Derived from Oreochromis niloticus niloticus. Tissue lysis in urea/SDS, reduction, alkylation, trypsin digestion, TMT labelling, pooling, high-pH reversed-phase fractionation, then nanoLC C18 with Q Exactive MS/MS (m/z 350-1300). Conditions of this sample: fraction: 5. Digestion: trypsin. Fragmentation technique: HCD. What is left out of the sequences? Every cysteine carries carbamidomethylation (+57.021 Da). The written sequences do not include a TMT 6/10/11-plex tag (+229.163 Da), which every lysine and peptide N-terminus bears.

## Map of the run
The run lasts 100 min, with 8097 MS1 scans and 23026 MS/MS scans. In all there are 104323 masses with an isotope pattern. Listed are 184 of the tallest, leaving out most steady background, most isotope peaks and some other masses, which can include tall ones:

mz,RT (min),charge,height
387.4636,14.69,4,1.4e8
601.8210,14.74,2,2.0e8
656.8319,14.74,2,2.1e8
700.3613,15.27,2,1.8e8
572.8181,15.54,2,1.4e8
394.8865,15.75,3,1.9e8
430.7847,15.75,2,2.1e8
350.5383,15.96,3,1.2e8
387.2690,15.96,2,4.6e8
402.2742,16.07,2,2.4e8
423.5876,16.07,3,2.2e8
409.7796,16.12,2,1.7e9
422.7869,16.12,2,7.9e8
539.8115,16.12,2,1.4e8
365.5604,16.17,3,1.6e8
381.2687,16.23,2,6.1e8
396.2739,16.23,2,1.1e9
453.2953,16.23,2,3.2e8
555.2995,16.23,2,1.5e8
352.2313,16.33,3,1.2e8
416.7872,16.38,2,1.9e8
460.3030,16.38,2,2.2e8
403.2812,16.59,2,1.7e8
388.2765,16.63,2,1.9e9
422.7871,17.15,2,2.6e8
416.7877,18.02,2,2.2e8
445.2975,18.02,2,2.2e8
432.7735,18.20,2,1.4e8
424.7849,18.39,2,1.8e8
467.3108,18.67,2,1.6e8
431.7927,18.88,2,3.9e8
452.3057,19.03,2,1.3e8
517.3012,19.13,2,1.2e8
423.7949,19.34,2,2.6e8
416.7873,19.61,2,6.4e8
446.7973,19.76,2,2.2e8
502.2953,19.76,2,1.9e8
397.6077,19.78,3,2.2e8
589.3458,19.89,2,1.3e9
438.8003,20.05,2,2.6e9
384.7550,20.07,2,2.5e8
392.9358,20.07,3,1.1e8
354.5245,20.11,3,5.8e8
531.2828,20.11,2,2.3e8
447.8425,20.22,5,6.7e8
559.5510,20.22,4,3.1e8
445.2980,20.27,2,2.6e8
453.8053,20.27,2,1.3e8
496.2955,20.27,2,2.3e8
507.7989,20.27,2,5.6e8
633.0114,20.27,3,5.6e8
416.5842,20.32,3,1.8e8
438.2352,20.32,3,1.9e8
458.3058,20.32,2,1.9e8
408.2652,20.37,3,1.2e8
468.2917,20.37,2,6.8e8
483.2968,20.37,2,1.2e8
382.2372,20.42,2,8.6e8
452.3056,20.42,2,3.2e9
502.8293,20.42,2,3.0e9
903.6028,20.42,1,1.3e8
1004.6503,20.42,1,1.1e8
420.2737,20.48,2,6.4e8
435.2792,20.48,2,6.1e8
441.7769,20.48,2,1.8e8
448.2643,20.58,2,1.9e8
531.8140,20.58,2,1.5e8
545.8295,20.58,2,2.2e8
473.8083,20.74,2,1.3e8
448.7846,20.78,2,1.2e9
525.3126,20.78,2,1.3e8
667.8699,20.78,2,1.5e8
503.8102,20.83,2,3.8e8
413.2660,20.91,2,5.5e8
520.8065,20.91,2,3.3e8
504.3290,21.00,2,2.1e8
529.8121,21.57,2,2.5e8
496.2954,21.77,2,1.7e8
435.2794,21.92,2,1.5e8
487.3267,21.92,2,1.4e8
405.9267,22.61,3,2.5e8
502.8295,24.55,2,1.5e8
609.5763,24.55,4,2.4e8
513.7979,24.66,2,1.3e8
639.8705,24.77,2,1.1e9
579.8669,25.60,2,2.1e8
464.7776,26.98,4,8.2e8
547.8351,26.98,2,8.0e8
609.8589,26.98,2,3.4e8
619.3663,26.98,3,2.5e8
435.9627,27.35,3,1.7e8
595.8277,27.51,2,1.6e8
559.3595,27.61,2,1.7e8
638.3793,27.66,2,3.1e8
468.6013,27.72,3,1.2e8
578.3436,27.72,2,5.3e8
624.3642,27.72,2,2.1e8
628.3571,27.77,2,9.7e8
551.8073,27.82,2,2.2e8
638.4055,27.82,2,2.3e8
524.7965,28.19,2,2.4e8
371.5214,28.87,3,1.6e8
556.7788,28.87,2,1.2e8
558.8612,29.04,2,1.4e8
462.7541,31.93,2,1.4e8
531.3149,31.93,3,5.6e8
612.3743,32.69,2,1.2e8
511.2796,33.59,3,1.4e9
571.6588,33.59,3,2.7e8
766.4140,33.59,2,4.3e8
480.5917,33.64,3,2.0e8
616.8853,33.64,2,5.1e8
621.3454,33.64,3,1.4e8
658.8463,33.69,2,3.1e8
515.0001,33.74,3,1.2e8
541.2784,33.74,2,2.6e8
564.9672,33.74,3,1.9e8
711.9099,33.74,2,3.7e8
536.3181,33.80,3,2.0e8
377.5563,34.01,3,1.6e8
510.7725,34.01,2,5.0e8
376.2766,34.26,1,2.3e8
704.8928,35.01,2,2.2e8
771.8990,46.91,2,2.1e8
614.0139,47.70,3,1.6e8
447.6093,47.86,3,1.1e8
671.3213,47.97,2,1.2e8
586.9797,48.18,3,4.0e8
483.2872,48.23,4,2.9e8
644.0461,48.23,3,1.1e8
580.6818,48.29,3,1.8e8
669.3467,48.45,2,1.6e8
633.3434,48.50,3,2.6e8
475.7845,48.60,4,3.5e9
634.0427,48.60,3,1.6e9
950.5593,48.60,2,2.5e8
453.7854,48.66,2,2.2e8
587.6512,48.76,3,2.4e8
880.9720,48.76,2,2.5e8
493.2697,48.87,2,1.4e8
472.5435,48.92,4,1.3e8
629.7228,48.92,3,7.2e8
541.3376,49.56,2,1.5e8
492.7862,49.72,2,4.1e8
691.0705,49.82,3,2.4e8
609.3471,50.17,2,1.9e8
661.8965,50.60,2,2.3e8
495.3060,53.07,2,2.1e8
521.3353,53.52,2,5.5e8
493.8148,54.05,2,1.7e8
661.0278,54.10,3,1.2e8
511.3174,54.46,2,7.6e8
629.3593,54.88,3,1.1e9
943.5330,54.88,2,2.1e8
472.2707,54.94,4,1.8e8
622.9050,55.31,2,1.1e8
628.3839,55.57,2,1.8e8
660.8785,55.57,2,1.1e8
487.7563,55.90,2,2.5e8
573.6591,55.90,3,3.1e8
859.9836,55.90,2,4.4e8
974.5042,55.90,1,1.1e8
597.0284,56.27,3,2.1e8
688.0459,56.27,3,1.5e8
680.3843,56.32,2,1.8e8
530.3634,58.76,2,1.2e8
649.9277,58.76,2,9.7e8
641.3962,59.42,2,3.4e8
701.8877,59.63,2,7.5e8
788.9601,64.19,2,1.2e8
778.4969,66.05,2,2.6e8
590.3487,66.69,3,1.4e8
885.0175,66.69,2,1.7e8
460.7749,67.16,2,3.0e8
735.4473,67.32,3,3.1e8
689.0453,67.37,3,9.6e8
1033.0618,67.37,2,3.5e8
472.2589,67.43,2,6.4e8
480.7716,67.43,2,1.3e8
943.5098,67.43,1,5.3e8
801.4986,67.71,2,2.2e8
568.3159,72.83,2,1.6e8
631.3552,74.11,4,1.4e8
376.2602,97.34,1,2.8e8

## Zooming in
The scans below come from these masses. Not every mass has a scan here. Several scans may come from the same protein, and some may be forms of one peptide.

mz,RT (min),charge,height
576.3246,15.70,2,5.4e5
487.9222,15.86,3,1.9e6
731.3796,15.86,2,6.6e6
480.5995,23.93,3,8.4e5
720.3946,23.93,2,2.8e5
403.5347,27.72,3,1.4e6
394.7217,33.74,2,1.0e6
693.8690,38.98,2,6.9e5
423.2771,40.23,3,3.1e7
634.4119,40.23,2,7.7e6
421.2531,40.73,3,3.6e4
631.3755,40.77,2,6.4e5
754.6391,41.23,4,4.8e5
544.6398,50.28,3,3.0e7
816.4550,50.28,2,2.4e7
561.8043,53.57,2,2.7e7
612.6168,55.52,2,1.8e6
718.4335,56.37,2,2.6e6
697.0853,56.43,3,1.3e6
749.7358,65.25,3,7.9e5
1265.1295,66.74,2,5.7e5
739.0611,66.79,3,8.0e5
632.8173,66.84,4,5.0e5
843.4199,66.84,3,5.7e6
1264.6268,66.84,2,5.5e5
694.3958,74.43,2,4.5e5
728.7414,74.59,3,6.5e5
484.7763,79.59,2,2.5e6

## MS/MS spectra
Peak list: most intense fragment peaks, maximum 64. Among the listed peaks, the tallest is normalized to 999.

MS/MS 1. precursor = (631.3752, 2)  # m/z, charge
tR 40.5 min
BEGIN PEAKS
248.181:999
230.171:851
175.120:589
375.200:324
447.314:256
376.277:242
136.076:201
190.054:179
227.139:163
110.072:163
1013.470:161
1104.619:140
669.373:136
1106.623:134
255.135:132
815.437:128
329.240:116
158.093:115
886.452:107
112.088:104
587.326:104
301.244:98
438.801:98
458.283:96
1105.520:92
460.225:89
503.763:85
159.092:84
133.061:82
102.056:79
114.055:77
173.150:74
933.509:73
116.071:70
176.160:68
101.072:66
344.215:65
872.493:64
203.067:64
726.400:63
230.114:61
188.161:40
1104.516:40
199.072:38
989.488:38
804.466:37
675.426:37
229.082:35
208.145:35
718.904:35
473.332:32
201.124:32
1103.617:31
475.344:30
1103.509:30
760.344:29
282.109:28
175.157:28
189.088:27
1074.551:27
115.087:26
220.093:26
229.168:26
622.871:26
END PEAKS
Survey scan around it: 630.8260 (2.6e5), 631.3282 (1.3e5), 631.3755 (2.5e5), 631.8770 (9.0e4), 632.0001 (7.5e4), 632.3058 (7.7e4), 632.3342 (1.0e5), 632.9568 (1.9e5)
Candidate: VEEIDAK
Probability correct: 90%
Close rivals: none in contention
Source protein: ATPase H+ transporting V1 subunit E1a (atp6v1e1a, A0A669AW70)
Fragment assignments:
mz,ion
230.17,intact tag
447.31,y2
376.28,y1
815.44,b5
329.24,b1
587.33,b3
301.24,a1
458.28,b2
102.06,imm. E
933.51,y6
804.47,y5
675.43,y4

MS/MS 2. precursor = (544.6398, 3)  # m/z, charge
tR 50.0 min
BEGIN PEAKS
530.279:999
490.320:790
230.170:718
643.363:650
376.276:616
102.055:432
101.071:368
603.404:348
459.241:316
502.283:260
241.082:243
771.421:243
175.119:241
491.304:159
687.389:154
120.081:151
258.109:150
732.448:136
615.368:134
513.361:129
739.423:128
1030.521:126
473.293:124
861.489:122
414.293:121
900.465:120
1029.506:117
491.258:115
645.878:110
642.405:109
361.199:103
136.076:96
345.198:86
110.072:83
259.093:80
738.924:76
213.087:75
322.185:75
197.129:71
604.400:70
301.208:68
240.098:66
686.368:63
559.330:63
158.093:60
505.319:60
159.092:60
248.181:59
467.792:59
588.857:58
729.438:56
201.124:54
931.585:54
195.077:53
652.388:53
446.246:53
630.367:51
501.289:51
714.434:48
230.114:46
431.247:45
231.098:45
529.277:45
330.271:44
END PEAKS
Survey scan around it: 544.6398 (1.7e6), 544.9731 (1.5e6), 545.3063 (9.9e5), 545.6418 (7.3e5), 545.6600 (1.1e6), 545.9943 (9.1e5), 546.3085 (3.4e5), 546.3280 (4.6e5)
Candidate: DNALQEELNK
Probability correct: 99%
Close rivals: none in contention
Source protein: Actinin alpha 4 (ACTN4, A0A669F440)
Fragment assignments:
mz,ion
530.28,b3
490.32,y2
230.17,intact tag
643.36,b4
376.28,y1
102.06,imm. E
101.07,imm. Q
603.40,y3
459.24,b2
502.28,a3
241.08,EE-18 internal
771.42,b5
258.11,QE internal
732.45,y4
615.37,a4
473.29,y2-17
861.49,y5
900.47,b6
1029.51,b7
345.20,b1
259.09,EE internal
240.10,QE-18 internal
714.43,y4-18
230.11,QE-28 internal
431.25,y5(2+)
231.10,EE-28 internal

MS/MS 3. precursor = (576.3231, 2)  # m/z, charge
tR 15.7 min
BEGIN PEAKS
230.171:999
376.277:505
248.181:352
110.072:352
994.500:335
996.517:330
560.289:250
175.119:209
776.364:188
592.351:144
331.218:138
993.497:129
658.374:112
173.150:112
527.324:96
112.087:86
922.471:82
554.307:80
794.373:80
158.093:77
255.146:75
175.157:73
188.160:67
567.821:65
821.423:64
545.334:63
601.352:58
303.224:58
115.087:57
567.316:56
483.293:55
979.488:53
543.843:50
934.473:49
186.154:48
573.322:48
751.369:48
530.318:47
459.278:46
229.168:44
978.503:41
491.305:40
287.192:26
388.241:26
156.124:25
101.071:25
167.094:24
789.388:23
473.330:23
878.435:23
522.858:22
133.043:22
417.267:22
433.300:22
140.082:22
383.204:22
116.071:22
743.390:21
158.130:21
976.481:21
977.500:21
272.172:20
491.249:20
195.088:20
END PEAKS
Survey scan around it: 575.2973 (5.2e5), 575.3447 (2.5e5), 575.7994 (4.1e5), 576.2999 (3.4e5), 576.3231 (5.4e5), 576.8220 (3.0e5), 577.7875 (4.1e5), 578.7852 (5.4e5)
Candidate: TGGDTDK
Probability correct: 70%
Close rivals: none in contention
Source protein: E3 ubiquitin-protein ligase RNF31 (LOC100707250, I3JHL5), if the peptide is right
Fragment assignments:
mz,ion
230.17,intact tag
376.28,y1
560.29,b4
776.36,b6
592.35,y3
331.22,b1
567.82,prec-18(2+) 13C
821.42,y6
303.22,a1
567.32,prec-18(2+)
491.31,y2
388.24,b2
417.27,a3

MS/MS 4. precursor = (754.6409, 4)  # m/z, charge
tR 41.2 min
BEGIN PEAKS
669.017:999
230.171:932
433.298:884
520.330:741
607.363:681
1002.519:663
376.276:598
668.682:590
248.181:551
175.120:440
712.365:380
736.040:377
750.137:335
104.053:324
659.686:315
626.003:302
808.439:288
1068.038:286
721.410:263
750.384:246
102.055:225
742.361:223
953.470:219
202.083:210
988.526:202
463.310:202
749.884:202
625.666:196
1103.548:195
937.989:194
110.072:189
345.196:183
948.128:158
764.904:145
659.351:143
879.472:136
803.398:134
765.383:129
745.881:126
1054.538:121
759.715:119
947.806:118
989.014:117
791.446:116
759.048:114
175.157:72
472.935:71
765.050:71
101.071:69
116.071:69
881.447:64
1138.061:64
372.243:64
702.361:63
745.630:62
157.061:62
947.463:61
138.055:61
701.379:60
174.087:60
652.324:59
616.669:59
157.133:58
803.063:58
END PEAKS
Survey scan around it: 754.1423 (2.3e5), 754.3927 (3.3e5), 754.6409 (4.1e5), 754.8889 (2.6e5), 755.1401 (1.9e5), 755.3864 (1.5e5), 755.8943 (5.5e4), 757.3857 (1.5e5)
Candidate: KQAETERDELSEEMASNSSGK at M+2
Probability correct: 99%
Close rivals: none in contention
Source protein: Myosin, heavy chain 11b, smooth muscle (LOC100701079, A0A669F0J3)
Fragment assignments:
mz,ion
669.02,b13(3+) 13C
230.17,intact tag
433.30,y2
520.33,y3
607.36,y4
1002.52,b13(2+)
376.28,y1
668.68,b13(3+)
712.37,b14(3+)
736.04,b15(3+)
750.14,prec-17(4+) 13C
104.05,imm. M
626.00,b12(3+) 13C
808.44,y6
1068.04,b14(2+)
721.41,y5
750.38,prec-17(4+) 13C2
102.06,imm. E
202.08,SN internal
749.88,prec-17(4+)
625.67,b12(3+)
1103.55,b15(2+)
937.99,b12(2+)
764.90,b9-17(2+)
879.47,y7
803.40,b17(3+) 13C
765.38,b16(3+) 13C
472.94,b8(3+)
765.05,b16(3+)
101.07,imm. Q
1138.06,b16-18(2+)
174.09,SN-28 internal
803.06,b17(3+)

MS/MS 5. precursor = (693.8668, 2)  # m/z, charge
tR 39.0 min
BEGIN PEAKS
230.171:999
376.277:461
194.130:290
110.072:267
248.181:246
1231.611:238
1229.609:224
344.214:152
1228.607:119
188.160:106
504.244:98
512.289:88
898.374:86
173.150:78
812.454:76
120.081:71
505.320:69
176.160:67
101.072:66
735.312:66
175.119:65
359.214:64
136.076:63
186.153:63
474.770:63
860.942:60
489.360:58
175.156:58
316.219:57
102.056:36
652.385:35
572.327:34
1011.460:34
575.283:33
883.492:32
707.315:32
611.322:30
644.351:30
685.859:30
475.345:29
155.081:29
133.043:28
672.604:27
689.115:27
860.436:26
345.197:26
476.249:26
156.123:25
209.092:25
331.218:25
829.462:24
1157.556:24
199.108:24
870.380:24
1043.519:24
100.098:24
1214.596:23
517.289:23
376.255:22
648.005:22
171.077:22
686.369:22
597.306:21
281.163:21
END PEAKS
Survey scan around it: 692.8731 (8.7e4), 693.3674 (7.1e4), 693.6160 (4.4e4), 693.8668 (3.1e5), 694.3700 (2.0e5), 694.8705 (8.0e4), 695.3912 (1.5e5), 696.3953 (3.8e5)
Candidate: NCACYLK
Probability correct: 99%
Close rivals: none in contention
Source protein: Myosin, heavy chain 11b, smooth muscle (LOC100701079, A0A669F0J3)
Fragment assignments:
mz,ion
230.17,intact tag
376.28,y1
344.21,b1
504.24,b2
898.37,b5
812.45,y4
735.31,b4
136.08,imm. Y
489.36,y2
316.22,a1
1011.46,b6
575.28,b3
883.49,y5
707.32,a4
133.04,imm. C(cam)
476.25,a2
870.38,a5
1043.52,y6

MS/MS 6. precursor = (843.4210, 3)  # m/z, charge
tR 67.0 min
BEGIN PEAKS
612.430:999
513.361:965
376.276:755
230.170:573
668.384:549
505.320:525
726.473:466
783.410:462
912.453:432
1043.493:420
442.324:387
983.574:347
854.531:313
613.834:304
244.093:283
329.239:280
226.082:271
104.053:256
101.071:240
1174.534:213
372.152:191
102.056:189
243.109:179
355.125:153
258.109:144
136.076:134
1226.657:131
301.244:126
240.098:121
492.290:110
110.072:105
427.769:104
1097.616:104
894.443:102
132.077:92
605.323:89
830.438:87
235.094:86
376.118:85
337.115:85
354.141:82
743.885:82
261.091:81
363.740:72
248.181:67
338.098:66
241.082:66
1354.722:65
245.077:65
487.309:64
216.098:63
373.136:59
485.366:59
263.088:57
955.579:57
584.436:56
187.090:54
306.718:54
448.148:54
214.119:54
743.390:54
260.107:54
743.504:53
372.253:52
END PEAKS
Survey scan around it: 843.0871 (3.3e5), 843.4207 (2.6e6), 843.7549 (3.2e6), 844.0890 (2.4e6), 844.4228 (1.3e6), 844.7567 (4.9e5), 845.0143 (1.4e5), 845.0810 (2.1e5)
Candidate: VLAVNQENEQMMEDYEK
Probability correct: 99%
Close rivals: none in contention
Source protein: Actinin alpha 4 (ACTN4, A0A669F440)
Fragment assignments:
mz,ion
612.43,b4
513.36,b3
376.28,y1
230.17,intact tag
668.38,y3
505.32,y2
726.47,b5
783.41,y4
912.45,y5
1043.49,y6
442.32,b2
983.57,b7
854.53,b6
244.09,EN internal
329.24,b1
226.08,EN-18 internal
104.05,imm. M
101.07,imm. Q
1174.53,y7
372.15,NQE internal
102.06,imm. E
243.11,NQ internal
355.13,ENE-18 internal
258.11,QE internal
136.08,imm. Y
1226.66,b9
301.24,a1
240.10,QE-18 internal
1097.62,b8
894.44,y5-18
235.09,MM-28 internal
376.12,MED internal
354.14,NQE-18 internal
261.09,ME internal
1354.72,b10
245.08,ED internal
487.31,y2-18
216.10,EN-28 internal
373.14,ENE internal
485.37,a3
263.09,MM internal
955.58,a7
584.44,a4
214.12,VN internal
260.11,QM internal

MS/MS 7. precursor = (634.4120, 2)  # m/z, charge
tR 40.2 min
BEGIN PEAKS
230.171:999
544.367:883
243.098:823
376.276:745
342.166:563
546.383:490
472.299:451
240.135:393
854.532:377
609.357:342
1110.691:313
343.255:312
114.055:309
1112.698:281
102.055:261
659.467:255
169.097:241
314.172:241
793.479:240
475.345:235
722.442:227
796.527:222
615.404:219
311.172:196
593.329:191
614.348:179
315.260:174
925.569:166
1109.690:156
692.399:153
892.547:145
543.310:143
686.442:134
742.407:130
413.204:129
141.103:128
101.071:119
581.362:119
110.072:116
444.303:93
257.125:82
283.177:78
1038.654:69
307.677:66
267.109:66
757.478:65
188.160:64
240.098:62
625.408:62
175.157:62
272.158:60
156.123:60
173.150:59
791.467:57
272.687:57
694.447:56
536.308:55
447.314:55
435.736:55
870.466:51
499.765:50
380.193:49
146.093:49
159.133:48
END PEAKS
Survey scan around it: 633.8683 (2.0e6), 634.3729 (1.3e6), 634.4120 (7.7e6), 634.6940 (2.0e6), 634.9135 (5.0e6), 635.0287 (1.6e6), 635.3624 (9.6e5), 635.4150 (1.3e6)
Candidate: LEHLAVK
Probability correct: 99%
Close rivals: none in contention
Source protein: Actinin alpha 4 (ACTN4, A0A669F440)
Fragment assignments:
mz,ion
230.17,intact tag
376.28,y1
546.38,y3
472.30,b2
609.36,b3
343.26,b1
102.06,imm. E
659.47,y4
793.48,b5
475.35,y2
722.44,b4
796.53,y5
315.26,a1
925.57,y6
892.55,b6
581.36,a3
110.07,imm. H
444.30,a2
625.41,prec-18(2+)
694.45,a4
380.19,EHL internal
Likely also present: NQAAQQQLVVGCK/3 at m/z 634.69, with y2 536.31, b3 543.31, y3 593.33, b4 614.35, y4 692.40, b5 742.41, y5 791.47, b6 870.47

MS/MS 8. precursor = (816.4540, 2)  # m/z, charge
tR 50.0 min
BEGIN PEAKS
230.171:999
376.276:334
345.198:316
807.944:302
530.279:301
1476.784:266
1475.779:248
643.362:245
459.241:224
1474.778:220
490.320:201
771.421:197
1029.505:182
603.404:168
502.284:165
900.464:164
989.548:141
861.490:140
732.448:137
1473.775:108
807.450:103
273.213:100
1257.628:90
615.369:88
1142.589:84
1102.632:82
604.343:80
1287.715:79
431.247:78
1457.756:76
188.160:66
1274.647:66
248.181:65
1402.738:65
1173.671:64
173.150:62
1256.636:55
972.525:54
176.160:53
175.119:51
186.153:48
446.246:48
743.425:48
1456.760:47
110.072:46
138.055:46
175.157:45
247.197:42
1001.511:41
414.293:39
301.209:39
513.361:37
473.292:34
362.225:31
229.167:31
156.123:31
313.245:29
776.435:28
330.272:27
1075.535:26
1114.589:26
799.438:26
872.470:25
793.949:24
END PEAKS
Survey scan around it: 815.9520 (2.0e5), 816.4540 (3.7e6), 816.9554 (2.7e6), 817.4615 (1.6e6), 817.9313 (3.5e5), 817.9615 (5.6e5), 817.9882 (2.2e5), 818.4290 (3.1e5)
The same neutral mass as scan 2, at another charge and at about the same time. Shared peaks include scan 2's b6, b7, y1, y2, y3, y4, y5 and y5(2+).
Candidate: DNALQEELNK
Probability correct: 99%
Close rivals: none in contention
Source protein: Actinin alpha 4 (ACTN4, A0A669F440)
Fragment assignments:
mz,ion
230.17,intact tag
376.28,y1
345.20,b1
807.94,prec-17(2+)
530.28,b3
643.36,b4
459.24,b2
490.32,y2
771.42,b5
1029.51,b7
603.40,y3
502.28,a3
900.46,b6
989.55,y6
861.49,y5
732.45,y4
807.45,prec-18(2+)
615.37,a4
1142.59,b8
1102.63,y7
1287.72,y9
431.25,y5(2+)
1173.67,y8
1256.64,b9
972.53,y6-17
743.43,a5
1001.51,a7
473.29,y2-17
1114.59,a8
872.47,a6

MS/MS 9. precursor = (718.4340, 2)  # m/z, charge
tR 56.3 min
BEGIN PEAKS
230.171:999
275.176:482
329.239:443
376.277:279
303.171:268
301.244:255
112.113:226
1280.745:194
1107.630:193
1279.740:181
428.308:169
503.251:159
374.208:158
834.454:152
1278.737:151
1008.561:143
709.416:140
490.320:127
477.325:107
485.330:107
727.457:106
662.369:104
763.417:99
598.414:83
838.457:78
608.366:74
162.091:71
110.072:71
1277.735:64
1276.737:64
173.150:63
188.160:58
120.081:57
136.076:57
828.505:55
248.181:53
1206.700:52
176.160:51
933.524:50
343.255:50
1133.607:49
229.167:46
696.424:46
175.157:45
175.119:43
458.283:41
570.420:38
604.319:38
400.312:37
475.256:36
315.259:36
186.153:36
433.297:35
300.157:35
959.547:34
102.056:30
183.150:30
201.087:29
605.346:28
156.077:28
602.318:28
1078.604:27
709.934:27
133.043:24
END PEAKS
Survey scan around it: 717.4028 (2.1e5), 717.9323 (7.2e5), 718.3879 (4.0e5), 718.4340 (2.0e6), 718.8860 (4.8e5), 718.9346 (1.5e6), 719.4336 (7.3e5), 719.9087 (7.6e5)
Candidate: VVGLETMTK
Probability correct: 99%
Close rivals: none in contention
Source protein: Myosin, heavy chain 11b, smooth muscle (LOC100701079, A0A669F0J3)
Fragment assignments:
mz,ion
230.17,intact tag
329.24,b1
376.28,y1
301.24,a1
1107.63,y8
428.31,b2
1008.56,y7
709.42,y4
477.33,y2
485.33,b3
727.46,b5
598.41,b4
838.46,y5
608.37,y3
828.51,b6
933.52,y6-18
570.42,a4
400.31,a2
300.16,GLE internal
959.55,b7
102.06,imm. E

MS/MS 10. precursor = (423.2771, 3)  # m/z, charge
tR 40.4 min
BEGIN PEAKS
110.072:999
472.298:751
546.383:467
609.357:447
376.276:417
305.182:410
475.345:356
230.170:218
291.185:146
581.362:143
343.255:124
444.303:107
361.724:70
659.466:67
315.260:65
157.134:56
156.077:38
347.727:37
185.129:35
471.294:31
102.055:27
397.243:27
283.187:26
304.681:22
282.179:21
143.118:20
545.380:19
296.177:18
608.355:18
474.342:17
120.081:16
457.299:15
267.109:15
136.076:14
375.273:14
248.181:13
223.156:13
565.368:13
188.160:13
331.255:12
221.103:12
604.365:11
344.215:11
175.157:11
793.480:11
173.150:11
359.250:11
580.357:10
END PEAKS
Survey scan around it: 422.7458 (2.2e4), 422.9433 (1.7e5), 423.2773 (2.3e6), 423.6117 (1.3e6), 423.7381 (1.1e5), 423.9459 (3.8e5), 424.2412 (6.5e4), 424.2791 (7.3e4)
The same neutral mass as scan 7, in a different charge state and at about the same time. The peaks in common include scan 7's b1, b2, b3, b5, y1, y2, y3 and y4.
Candidate: LEHLAVK
Probability correct: 99%
Close rivals: none in contention
Source protein: Actinin alpha 4 (ACTN4, A0A669F440)
Fragment assignments:
mz,ion
110.07,imm. H
472.30,b2
546.38,y3
609.36,b3
376.28,y1
305.18,b3(2+)
475.35,y2
230.17,intact tag
581.36,a3
343.26,b1
444.30,a2
361.72,b4(2+)
659.47,y4
315.26,a1
157.13,LA-28 internal
185.13,LA internal
102.06,imm. E
397.24,b5(2+)
296.18,b3-18(2+)
267.11,EH internal
793.48,b5
359.25,y1-17

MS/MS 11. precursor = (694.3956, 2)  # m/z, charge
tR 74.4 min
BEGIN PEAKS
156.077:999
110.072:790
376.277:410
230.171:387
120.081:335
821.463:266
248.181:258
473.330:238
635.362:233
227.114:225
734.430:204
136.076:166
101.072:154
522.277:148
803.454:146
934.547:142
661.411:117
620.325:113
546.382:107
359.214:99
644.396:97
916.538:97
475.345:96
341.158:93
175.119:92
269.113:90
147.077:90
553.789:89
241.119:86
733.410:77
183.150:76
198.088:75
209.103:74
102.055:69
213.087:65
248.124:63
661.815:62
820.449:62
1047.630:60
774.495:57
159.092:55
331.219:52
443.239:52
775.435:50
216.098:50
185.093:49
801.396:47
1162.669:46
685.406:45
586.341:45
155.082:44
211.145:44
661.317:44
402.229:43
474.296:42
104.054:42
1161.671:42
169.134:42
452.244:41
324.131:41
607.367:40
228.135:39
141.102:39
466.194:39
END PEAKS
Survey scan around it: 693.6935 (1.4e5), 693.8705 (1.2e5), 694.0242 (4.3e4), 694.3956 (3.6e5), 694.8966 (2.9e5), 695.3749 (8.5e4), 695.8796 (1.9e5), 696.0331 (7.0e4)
Candidate: EYLVSLINAH
Probability correct: 99%
Close rivals: none in contention
Source protein: E3 ubiquitin-protein ligase RNF31 (LOC100707250, I3JHL5)
Fragment assignments:
mz,ion
156.08,y1
110.07,imm. H
230.17,intact tag
821.46,b5
635.36,b3
227.11,y2
734.43,b4
136.08,imm. Y
522.28,b2
803.45,b5-18
934.55,b6
359.21,b1
916.54,b6-18
341.16,y3
209.10,y2-18
102.06,imm. E
1047.63,b7
331.22,a1
1162.67,b8 13C
1161.67,b8
324.13,y3-17
607.37,a3
228.14,IN internal

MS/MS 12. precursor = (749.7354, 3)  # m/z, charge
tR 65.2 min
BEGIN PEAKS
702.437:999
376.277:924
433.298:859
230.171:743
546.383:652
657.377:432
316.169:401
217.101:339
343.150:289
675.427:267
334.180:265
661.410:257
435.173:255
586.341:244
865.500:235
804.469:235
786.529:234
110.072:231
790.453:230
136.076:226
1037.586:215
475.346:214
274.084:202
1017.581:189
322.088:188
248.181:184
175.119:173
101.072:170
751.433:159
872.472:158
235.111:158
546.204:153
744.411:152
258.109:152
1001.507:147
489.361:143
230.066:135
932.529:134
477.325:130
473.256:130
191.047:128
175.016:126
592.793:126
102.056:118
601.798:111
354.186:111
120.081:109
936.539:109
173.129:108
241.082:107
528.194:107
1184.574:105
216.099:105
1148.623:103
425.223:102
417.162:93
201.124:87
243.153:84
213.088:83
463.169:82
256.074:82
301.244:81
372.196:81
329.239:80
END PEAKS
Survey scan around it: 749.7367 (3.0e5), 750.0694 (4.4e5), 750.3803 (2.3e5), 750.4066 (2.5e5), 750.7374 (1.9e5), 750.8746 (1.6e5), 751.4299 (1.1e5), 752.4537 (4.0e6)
Candidate: DQLASQENSLQEELGK
Probability correct: 99%
Close rivals: none in contention
Source protein: CAP-Gly domain containing linker protein 1 (CLIP1, I3K6E2)
Fragment assignments:
mz,ion
376.28,y1
433.30,y2
230.17,intact tag
546.38,y3
657.38,b4
675.43,y4
586.34,b3
804.47,y5
101.07,imm. Q
872.47,b6
744.41,b5
1001.51,b7
932.53,y6
473.26,b2
102.06,imm. E
1184.57,b9-18

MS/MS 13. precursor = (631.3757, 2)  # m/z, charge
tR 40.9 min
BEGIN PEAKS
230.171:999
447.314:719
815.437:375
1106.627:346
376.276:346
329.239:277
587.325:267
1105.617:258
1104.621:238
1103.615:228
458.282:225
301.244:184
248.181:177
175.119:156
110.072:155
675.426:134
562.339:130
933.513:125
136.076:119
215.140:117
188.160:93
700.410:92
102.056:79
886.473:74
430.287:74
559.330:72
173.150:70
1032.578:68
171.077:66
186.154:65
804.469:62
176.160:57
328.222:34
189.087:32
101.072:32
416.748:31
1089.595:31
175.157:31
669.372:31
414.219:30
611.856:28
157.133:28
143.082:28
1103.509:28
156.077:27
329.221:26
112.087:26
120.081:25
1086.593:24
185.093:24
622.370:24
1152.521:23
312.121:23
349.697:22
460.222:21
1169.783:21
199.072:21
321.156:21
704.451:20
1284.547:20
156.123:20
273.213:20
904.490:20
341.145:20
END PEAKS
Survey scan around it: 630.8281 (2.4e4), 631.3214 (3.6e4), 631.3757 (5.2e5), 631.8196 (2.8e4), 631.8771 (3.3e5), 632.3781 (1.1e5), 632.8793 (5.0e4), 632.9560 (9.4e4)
Same precursor as scan 1 and at about the same time. Shared peaks include that scan's b2, b3, b5, y1, y2, y4, y5 and y6.
Candidate: VEEIDAK
Probability correct: 99%
Close rivals: none in contention
Source protein: ATPase H+ transporting V1 subunit E1a (atp6v1e1a, A0A669AW70)
Fragment assignments:
mz,ion
230.17,intact tag
447.31,y2
815.44,b5
376.28,y1
329.24,b1
587.33,b3
458.28,b2
301.24,a1
675.43,y4
562.34,y3
933.51,y6
700.41,b4
102.06,imm. E
886.47,b6
430.29,a2
559.33,a3
804.47,y5
622.37,prec-18(2+)

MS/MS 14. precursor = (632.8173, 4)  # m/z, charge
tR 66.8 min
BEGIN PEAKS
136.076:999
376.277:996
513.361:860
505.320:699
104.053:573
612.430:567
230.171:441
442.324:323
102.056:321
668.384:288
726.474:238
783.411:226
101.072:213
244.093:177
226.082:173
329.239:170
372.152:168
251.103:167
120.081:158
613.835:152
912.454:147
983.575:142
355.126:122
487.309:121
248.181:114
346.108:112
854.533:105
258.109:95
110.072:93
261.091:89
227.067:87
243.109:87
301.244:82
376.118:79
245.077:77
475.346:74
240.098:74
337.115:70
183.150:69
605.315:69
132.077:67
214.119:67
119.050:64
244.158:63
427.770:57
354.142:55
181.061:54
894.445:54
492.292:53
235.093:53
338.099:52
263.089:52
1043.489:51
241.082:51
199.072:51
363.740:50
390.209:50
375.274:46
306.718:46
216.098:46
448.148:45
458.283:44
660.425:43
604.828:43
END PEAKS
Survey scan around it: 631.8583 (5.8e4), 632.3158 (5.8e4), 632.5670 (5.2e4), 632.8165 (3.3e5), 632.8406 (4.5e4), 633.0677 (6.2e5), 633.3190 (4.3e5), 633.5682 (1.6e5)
Same neutral mass as scan 6, in a different charge state and at about the same time. Recurring here: that scan's b6, b7, y1, y2, y3, y4, y5 and y6.
Candidate: VLAVNQENEQMMEDYEK
Probability correct: 99%
Close rivals: none in contention
Source protein: Actinin alpha 4 (ACTN4, A0A669F440)
Fragment assignments:
mz,ion
136.08,imm. Y
376.28,y1
513.36,b3
505.32,y2
104.05,imm. M
612.43,b4
230.17,intact tag
442.32,b2
102.06,imm. E
668.38,y3
726.47,b5
783.41,y4
101.07,imm. Q
244.09,EN internal
226.08,EN-18 internal
329.24,b1
372.15,NQE internal
912.45,y5
983.58,b7
487.31,y2-18
854.53,b6
258.11,QE internal
261.09,ME internal
227.07,ED-18 internal
243.11,NQ internal
301.24,a1
376.12,MED internal
245.08,ED internal
240.10,QE-18 internal
214.12,VN internal
244.16,y2-18(2+)
354.14,NQE-18 internal
894.45,y5-18
235.09,MM-28 internal
263.09,MM internal
1043.49,y6
216.10,EN-28 internal

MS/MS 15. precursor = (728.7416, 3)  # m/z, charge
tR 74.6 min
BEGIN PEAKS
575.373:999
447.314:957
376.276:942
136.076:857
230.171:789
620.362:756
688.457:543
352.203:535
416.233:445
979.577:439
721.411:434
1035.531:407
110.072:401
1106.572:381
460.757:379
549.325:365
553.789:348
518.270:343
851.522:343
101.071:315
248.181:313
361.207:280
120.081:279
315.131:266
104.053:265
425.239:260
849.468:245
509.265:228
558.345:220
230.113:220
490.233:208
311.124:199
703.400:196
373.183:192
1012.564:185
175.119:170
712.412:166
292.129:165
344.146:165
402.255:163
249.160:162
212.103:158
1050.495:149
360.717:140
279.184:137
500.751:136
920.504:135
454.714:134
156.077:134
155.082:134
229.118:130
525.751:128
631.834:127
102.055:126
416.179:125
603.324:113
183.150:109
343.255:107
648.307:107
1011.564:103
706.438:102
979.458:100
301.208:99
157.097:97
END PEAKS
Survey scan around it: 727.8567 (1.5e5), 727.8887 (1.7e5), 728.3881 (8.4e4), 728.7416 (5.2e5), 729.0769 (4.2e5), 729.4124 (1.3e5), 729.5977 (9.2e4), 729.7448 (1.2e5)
Candidate: ATFATQAN(+0.98)AVGAYIQAK
Probability correct: 99%
Close rivals: none in contention
Source protein: Actinin alpha 4 (ACTN4, A0A669F440)
Fragment assignments:
mz,ion
575.37,y3
447.31,y2
376.28,y1
136.08,imm. Y
230.17,intact tag
620.36,b4
688.46,y4
979.58,y7
721.41,b5
1035.53,b8
1106.57,b9
549.33,b3
851.52,y5
101.07,imm. Q
120.08,imm. F
315.13,QAN(+0.98) internal
849.47,b6
558.35,y3-17
230.11,TQ internal
703.40,b5-18
292.13,GAY internal
402.26,b2
212.10,TQ-18 internal
920.50,b7
416.18,TQAN(+0.98) internal
301.21,b1
157.10,VG internal

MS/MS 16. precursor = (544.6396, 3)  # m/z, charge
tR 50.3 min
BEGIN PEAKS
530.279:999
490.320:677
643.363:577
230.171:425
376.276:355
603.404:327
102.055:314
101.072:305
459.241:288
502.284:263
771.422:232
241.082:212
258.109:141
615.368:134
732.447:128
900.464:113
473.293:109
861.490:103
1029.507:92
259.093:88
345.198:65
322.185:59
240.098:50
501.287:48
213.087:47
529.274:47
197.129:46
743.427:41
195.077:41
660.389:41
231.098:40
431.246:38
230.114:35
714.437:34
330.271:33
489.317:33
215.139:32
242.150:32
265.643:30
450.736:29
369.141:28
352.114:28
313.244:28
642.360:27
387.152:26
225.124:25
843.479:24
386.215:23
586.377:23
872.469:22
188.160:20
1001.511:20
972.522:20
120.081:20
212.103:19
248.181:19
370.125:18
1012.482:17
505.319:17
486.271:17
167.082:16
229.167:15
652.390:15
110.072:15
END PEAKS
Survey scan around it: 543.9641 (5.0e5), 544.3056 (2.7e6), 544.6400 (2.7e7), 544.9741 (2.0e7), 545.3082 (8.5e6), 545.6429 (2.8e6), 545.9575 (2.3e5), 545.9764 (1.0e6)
Same precursor as scan 2 and at about the same time. Recurring here: that scan's b6, b7, y1, y2, y3, y4, y5 and y5(2+).
Candidate: DNALQEELNK
Probability correct: 99%
Close rivals: none in contention
Source protein: Actinin alpha 4 (ACTN4, A0A669F440)
Fragment assignments:
mz,ion
530.28,b3
490.32,y2
643.36,b4
230.17,intact tag
376.28,y1
603.40,y3
102.06,imm. E
101.07,imm. Q
459.24,b2
502.28,a3
771.42,b5
241.08,EE-18 internal
258.11,QE internal
615.37,a4
732.45,y4
900.46,b6
473.29,y2-17
861.49,y5
1029.51,b7
259.09,EE internal
345.20,b1
240.10,QE-18 internal
743.43,a5
231.10,EE-28 internal
431.25,y5(2+)
230.11,QE-28 internal
714.44,y4-18
242.15,LQ internal
369.14,QEE-18 internal
387.15,QEE internal
843.48,y5-18
586.38,y3-17
872.47,a6
1001.51,a7
972.52,y6-17
1012.48,b7-17
486.27,y6-18(2+)

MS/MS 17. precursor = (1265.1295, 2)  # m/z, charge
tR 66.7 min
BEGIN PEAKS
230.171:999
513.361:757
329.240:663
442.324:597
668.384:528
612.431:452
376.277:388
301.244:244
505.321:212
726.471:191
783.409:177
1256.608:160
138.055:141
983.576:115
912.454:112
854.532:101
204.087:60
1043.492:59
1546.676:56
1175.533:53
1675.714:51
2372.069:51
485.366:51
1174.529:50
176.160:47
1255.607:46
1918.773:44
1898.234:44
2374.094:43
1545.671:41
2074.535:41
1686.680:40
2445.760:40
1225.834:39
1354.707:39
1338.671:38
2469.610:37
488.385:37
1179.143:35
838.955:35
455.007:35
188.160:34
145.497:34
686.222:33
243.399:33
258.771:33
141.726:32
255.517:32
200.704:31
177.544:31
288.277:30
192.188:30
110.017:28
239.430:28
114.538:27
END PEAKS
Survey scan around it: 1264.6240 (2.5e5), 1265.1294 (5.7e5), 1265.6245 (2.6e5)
Candidate: VLAVNQENEQMMEDYEK at M+1
Probability correct: 98%
Close rivals: none in contention
Source protein: Actinin alpha 4 (ACTN4, A0A669F440)
Fragment assignments:
mz,ion
230.17,intact tag
513.36,b3
329.24,b1
442.32,b2
668.38,y3
612.43,b4
376.28,y1
301.24,a1
505.32,y2
726.47,b5
783.41,y4
983.58,b7
912.45,y5
854.53,b6
1043.49,y6
1546.68,y10 13C
1175.53,y7 13C
485.37,a3
1174.53,y7
1545.67,y10
1354.71,b10

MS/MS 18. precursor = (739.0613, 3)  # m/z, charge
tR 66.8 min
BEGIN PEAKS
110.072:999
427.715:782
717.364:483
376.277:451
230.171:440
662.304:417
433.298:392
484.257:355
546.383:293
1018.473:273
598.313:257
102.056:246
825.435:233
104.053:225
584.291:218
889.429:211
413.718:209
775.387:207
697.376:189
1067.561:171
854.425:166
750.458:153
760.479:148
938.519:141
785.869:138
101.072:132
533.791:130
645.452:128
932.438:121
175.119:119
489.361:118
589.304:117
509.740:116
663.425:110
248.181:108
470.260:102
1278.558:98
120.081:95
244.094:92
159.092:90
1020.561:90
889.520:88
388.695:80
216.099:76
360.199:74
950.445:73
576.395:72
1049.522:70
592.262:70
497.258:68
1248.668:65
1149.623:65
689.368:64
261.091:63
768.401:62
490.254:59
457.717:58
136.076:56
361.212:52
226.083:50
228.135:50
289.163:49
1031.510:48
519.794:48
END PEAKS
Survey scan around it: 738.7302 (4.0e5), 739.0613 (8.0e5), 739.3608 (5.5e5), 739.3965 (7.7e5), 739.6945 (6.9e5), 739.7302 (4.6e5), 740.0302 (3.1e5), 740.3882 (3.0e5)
Candidate: TEEQHLVEMEDVLGK
Probability correct: 99%
Close rivals: none in contention
Source protein: CAP-Gly domain containing linker protein 1 (CLIP1, I3K6E2)
Fragment assignments:
mz,ion
110.07,imm. H
427.72,b5(2+)
717.36,b4
376.28,y1
230.17,intact tag
433.30,y2
484.26,b6(2+)
546.38,y3
598.31,b8(2+)
102.06,imm. E
104.05,imm. M
854.43,b5
760.48,y5
785.87,b11(2+)
101.07,imm. Q
533.79,b7(2+)
645.45,y4
589.30,b3
1020.56,y7
889.52,y6
1248.67,y9
689.37,a4
261.09,EM internal
Likely also present: MEGDLNEMEIQLSHANR/3 at m/z 739.36, with y1 175.12, y2 289.16, y3 360.20, b2 490.25, y4 497.26, y5 584.29, b4 662.30, y6 697.38, b5 775.39, y7 825.44, b6 889.43, y8 938.52, b7 1018.47, y9 1067.56, b9 1278.56

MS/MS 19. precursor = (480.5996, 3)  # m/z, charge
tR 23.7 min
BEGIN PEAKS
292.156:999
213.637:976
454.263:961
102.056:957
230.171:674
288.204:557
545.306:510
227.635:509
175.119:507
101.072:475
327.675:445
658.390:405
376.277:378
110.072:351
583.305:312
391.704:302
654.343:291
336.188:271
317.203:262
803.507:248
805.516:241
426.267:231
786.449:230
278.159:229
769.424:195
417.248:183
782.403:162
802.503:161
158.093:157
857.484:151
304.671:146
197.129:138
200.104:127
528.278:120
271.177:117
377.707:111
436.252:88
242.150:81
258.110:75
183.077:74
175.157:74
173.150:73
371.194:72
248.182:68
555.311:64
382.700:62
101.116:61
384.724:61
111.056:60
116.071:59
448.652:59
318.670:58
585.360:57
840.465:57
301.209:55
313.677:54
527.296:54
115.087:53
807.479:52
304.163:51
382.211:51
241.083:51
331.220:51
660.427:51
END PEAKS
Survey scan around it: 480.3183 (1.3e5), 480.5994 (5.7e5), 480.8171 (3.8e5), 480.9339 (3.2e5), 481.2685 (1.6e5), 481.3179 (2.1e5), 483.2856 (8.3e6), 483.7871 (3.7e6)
Candidate: SHEAQIQELR
Probability correct: 99%
Close rivals: none in contention
Source protein: Myosin, heavy chain 11b, smooth muscle (LOC100701079, A0A669F0J3)
Fragment assignments:
mz,ion
292.16,b3(2+)
454.26,b2
102.06,imm. E
230.17,intact tag
288.20,y2
545.31,y4
227.64,b2(2+)
175.12,y1
101.07,imm. Q
327.68,b4(2+)
658.39,y5
110.07,imm. H
583.31,b3
391.70,b5(2+)
654.34,b4
317.20,b1
426.27,a2
786.45,y6
769.42,y6-17
417.25,y3
782.40,b5
158.09,y1-17
857.48,y7
200.10,AQ internal
528.28,y4-17
271.18,y2-17
436.25,b2-18
242.15,QI internal
258.11,QE internal
371.19,IQE internal
555.31,a3
382.70,b5-18(2+)
384.72,y6-18(2+)
318.67,b4-18(2+)
840.47,y7-17
527.30,y4-18

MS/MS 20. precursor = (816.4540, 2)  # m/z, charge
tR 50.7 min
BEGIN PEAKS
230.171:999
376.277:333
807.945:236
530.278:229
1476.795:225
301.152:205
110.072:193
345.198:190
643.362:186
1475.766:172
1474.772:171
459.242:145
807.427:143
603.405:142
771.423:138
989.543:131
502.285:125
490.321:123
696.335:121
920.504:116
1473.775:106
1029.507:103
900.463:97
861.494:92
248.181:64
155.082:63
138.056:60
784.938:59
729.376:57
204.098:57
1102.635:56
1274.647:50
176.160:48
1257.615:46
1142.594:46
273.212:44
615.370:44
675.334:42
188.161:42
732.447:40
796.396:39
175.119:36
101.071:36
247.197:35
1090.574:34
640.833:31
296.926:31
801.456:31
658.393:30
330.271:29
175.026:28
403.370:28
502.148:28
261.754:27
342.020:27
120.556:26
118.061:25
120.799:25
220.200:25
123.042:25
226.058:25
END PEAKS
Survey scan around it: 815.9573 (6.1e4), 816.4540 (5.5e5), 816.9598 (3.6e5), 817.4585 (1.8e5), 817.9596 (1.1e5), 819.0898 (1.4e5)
The same precursor as scan 8. Recurring here: that scan's b8, y1, y2, y3, y4, y5, y6 and y7.
Candidate: DNALQEELNK
Probability correct: 99%
Close rivals: none in contention
Source protein: Actinin alpha 4 (ACTN4, A0A669F440)
Fragment assignments:
mz,ion
230.17,intact tag
376.28,y1
807.95,prec-17(2+)
530.28,b3
345.20,b1
643.36,b4
459.24,b2
603.41,y3
771.42,b5
989.54,y6
502.29,a3
490.32,y2
1029.51,b7
900.46,b6
861.49,y5
1102.64,y7
1142.59,b8
615.37,a4
732.45,y4
101.07,imm. Q

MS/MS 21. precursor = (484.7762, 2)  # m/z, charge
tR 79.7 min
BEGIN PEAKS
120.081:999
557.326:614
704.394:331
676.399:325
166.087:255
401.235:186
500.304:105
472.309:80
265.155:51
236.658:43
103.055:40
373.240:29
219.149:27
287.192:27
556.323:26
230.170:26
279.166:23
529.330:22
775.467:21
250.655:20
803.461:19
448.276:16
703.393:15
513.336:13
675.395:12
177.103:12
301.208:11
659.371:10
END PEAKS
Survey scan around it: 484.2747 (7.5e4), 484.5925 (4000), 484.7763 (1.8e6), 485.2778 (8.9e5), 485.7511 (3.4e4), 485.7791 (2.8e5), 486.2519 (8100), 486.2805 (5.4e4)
Candidate: no confident match

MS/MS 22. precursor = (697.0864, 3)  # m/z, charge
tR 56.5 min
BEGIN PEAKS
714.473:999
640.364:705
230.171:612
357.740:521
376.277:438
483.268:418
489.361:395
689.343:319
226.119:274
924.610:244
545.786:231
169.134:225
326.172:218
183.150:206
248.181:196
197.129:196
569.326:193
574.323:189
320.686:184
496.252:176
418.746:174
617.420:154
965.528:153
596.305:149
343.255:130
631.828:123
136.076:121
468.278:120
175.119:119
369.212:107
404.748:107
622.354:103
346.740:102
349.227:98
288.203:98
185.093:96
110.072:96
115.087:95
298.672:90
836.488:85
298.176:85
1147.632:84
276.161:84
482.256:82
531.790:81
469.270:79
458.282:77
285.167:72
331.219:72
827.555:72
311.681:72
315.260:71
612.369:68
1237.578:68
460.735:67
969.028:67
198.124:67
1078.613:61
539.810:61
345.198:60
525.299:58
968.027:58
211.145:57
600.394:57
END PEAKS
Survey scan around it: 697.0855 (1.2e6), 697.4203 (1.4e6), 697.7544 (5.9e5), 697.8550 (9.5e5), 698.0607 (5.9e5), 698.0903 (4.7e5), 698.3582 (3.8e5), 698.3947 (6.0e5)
Candidate: THTAPVELSPLPQLK
Probability correct: 99%
Close rivals: none in contention
Source protein: Serine/threonine protein phosphatase 2A regulatory subunit (PPP2R5A, A0A669BMZ8)
Fragment assignments:
mz,ion
714.47,y4
640.36,b4
230.17,intact tag
357.74,y4(2+)
376.28,y1
483.27,b7(2+)
489.36,y2
226.12,PQ internal
924.61,y6
169.13,PV-28 internal
326.17,PVE internal
183.15,PL-28 internal
197.13,PV internal
569.33,b3
574.32,b9-18(2+)
320.69,b4(2+)
418.75,b6(2+)
617.42,y3
965.53,b7
468.28,b2
369.21,b5(2+)
622.35,b4-18
349.23,y4-17(2+)
185.09,SP internal
110.07,imm. H
836.49,b6
298.18,LSP internal
1147.63,b9-18
276.16,b3-18(2+)
285.17,b3(2+)
331.22,b1
827.56,y5
311.68,b4-18(2+)
612.37,a4
198.12,PQ-28 internal
1078.61,b8
539.81,b8(2+)
211.15,PL internal
600.39,y3-17

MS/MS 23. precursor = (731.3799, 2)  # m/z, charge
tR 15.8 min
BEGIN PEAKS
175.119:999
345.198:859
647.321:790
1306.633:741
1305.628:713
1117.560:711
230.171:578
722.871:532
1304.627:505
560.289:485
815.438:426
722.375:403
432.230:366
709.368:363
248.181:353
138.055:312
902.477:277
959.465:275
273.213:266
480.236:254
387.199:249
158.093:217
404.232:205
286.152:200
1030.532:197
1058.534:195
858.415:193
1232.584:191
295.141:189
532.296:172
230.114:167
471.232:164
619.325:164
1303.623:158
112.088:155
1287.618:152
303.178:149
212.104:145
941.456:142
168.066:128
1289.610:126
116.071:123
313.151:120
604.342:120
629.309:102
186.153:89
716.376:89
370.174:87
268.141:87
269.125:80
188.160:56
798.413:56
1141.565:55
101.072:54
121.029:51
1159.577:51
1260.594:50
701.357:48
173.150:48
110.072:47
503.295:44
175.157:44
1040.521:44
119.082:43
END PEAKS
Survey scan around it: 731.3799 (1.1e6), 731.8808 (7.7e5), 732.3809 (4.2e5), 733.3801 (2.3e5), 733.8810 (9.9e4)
Candidate: DSQSPNTVTQR
Probability correct: 99%
Close rivals: none in contention
Source protein: Transportin 2a (tnpo2, A0A669CXQ7)
Fragment assignments:
mz,ion
175.12,y1
345.20,b1
647.32,b4
1117.56,y10
230.17,intact tag
722.87,prec-17(2+)
560.29,b3
815.44,y7
722.38,prec-18(2+)
432.23,b2
902.48,y8
959.47,b7
387.20,y3-17
158.09,y1-17
286.15,y2-17
1030.53,y9
1058.53,b8
858.42,b6
295.14,QSP-18 internal
532.30,a3
230.11,TQ internal
619.33,a4
112.09,imm. R-17
303.18,y2
212.10,PN internal
941.46,b7-18
313.15,QSP internal
604.34,y5
629.31,b4-18
798.41,y7-17
1141.57,b9-18
101.07,imm. Q
1159.58,b9
701.36,y6-17
503.30,y4
1040.52,b8-18

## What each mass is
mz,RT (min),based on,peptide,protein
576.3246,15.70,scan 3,TGGDTDK (uncertain),"E3 ubiquitin-protein ligase RNF31 (I3JHL5), if the peptide is right"
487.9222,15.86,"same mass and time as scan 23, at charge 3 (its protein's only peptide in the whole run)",DSQSPNTVTQR,tnpo2 (rests on one peptide)
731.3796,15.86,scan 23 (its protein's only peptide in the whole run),DSQSPNTVTQR,tnpo2 (rests on one peptide)
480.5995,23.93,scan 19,SHEAQIQELR,"Myosin, heavy chain 11b, smooth muscle (A0A669F0J3)"
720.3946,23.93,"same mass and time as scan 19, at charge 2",SHEAQIQELR,"Myosin, heavy chain 11b, smooth muscle (A0A669F0J3)"
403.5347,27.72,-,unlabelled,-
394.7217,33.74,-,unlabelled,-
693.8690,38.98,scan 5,NCACYLK,"Myosin, heavy chain 11b, smooth muscle (A0A669F0J3)"
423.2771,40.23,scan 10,LEHLAVK,ACTN4
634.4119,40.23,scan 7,LEHLAVK,ACTN4
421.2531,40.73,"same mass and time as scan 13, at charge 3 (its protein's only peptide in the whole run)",VEEIDAK,atp6v1e1a (rests on one peptide)
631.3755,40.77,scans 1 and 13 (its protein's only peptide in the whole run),VEEIDAK,atp6v1e1a (rests on one peptide)
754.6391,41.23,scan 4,KQAETERDELSEEMASNSSGK at M+2,"Myosin, heavy chain 11b, smooth muscle (A0A669F0J3)"
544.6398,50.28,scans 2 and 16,DNALQEELNK,ACTN4
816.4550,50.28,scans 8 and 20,DNALQEELNK,ACTN4
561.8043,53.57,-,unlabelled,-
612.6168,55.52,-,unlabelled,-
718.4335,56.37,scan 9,VVGLETMTK,"Myosin, heavy chain 11b, smooth muscle (A0A669F0J3)"
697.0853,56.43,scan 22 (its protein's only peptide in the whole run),THTAPVELSPLPQLK,PPP2R5A (rests on one peptide)
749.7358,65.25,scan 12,DQLASQENSLQEELGK,CLIP1
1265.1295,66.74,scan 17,VLAVNQENEQMMEDYEK at M+1,ACTN4
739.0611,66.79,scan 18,TEEQHLVEMEDVLGK,CLIP1
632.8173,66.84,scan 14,VLAVNQENEQMMEDYEK,ACTN4
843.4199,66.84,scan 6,VLAVNQENEQMMEDYEK,ACTN4
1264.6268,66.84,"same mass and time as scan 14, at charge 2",VLAVNQENEQMMEDYEK,ACTN4
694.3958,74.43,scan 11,EYLVSLINAH,E3 ubiquitin-protein ligase RNF31 (I3JHL5)
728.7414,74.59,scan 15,ATFATQAN(+0.98)AVGAYIQAK,ACTN4
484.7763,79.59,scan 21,unlabelled,-

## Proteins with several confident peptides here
- Scans 2, 6, 7, 8, 10, 14, 15, 16, 17 and 20: 4 peptides of Actinin alpha 4 (ACTN4, A0A669F440). These scans cover residues 272-288, 399-405, 622-631 and 640-656 of its 932 residues.
- Scans 4, 5, 9 and 19: 4 peptides of Myosin, heavy chain 11b, smooth muscle (LOC100701079, A0A669F0J3). These scans cover residues 619-627, 816-822, 1183-1192 and 1698-1718 of its 1960 residues.
- Scans 12 and 18: 2 peptides of CAP-Gly domain containing linker protein 1 (CLIP1, I3K6E2). These scans cover residues 540-555 and 703-717 of its 1414 residues.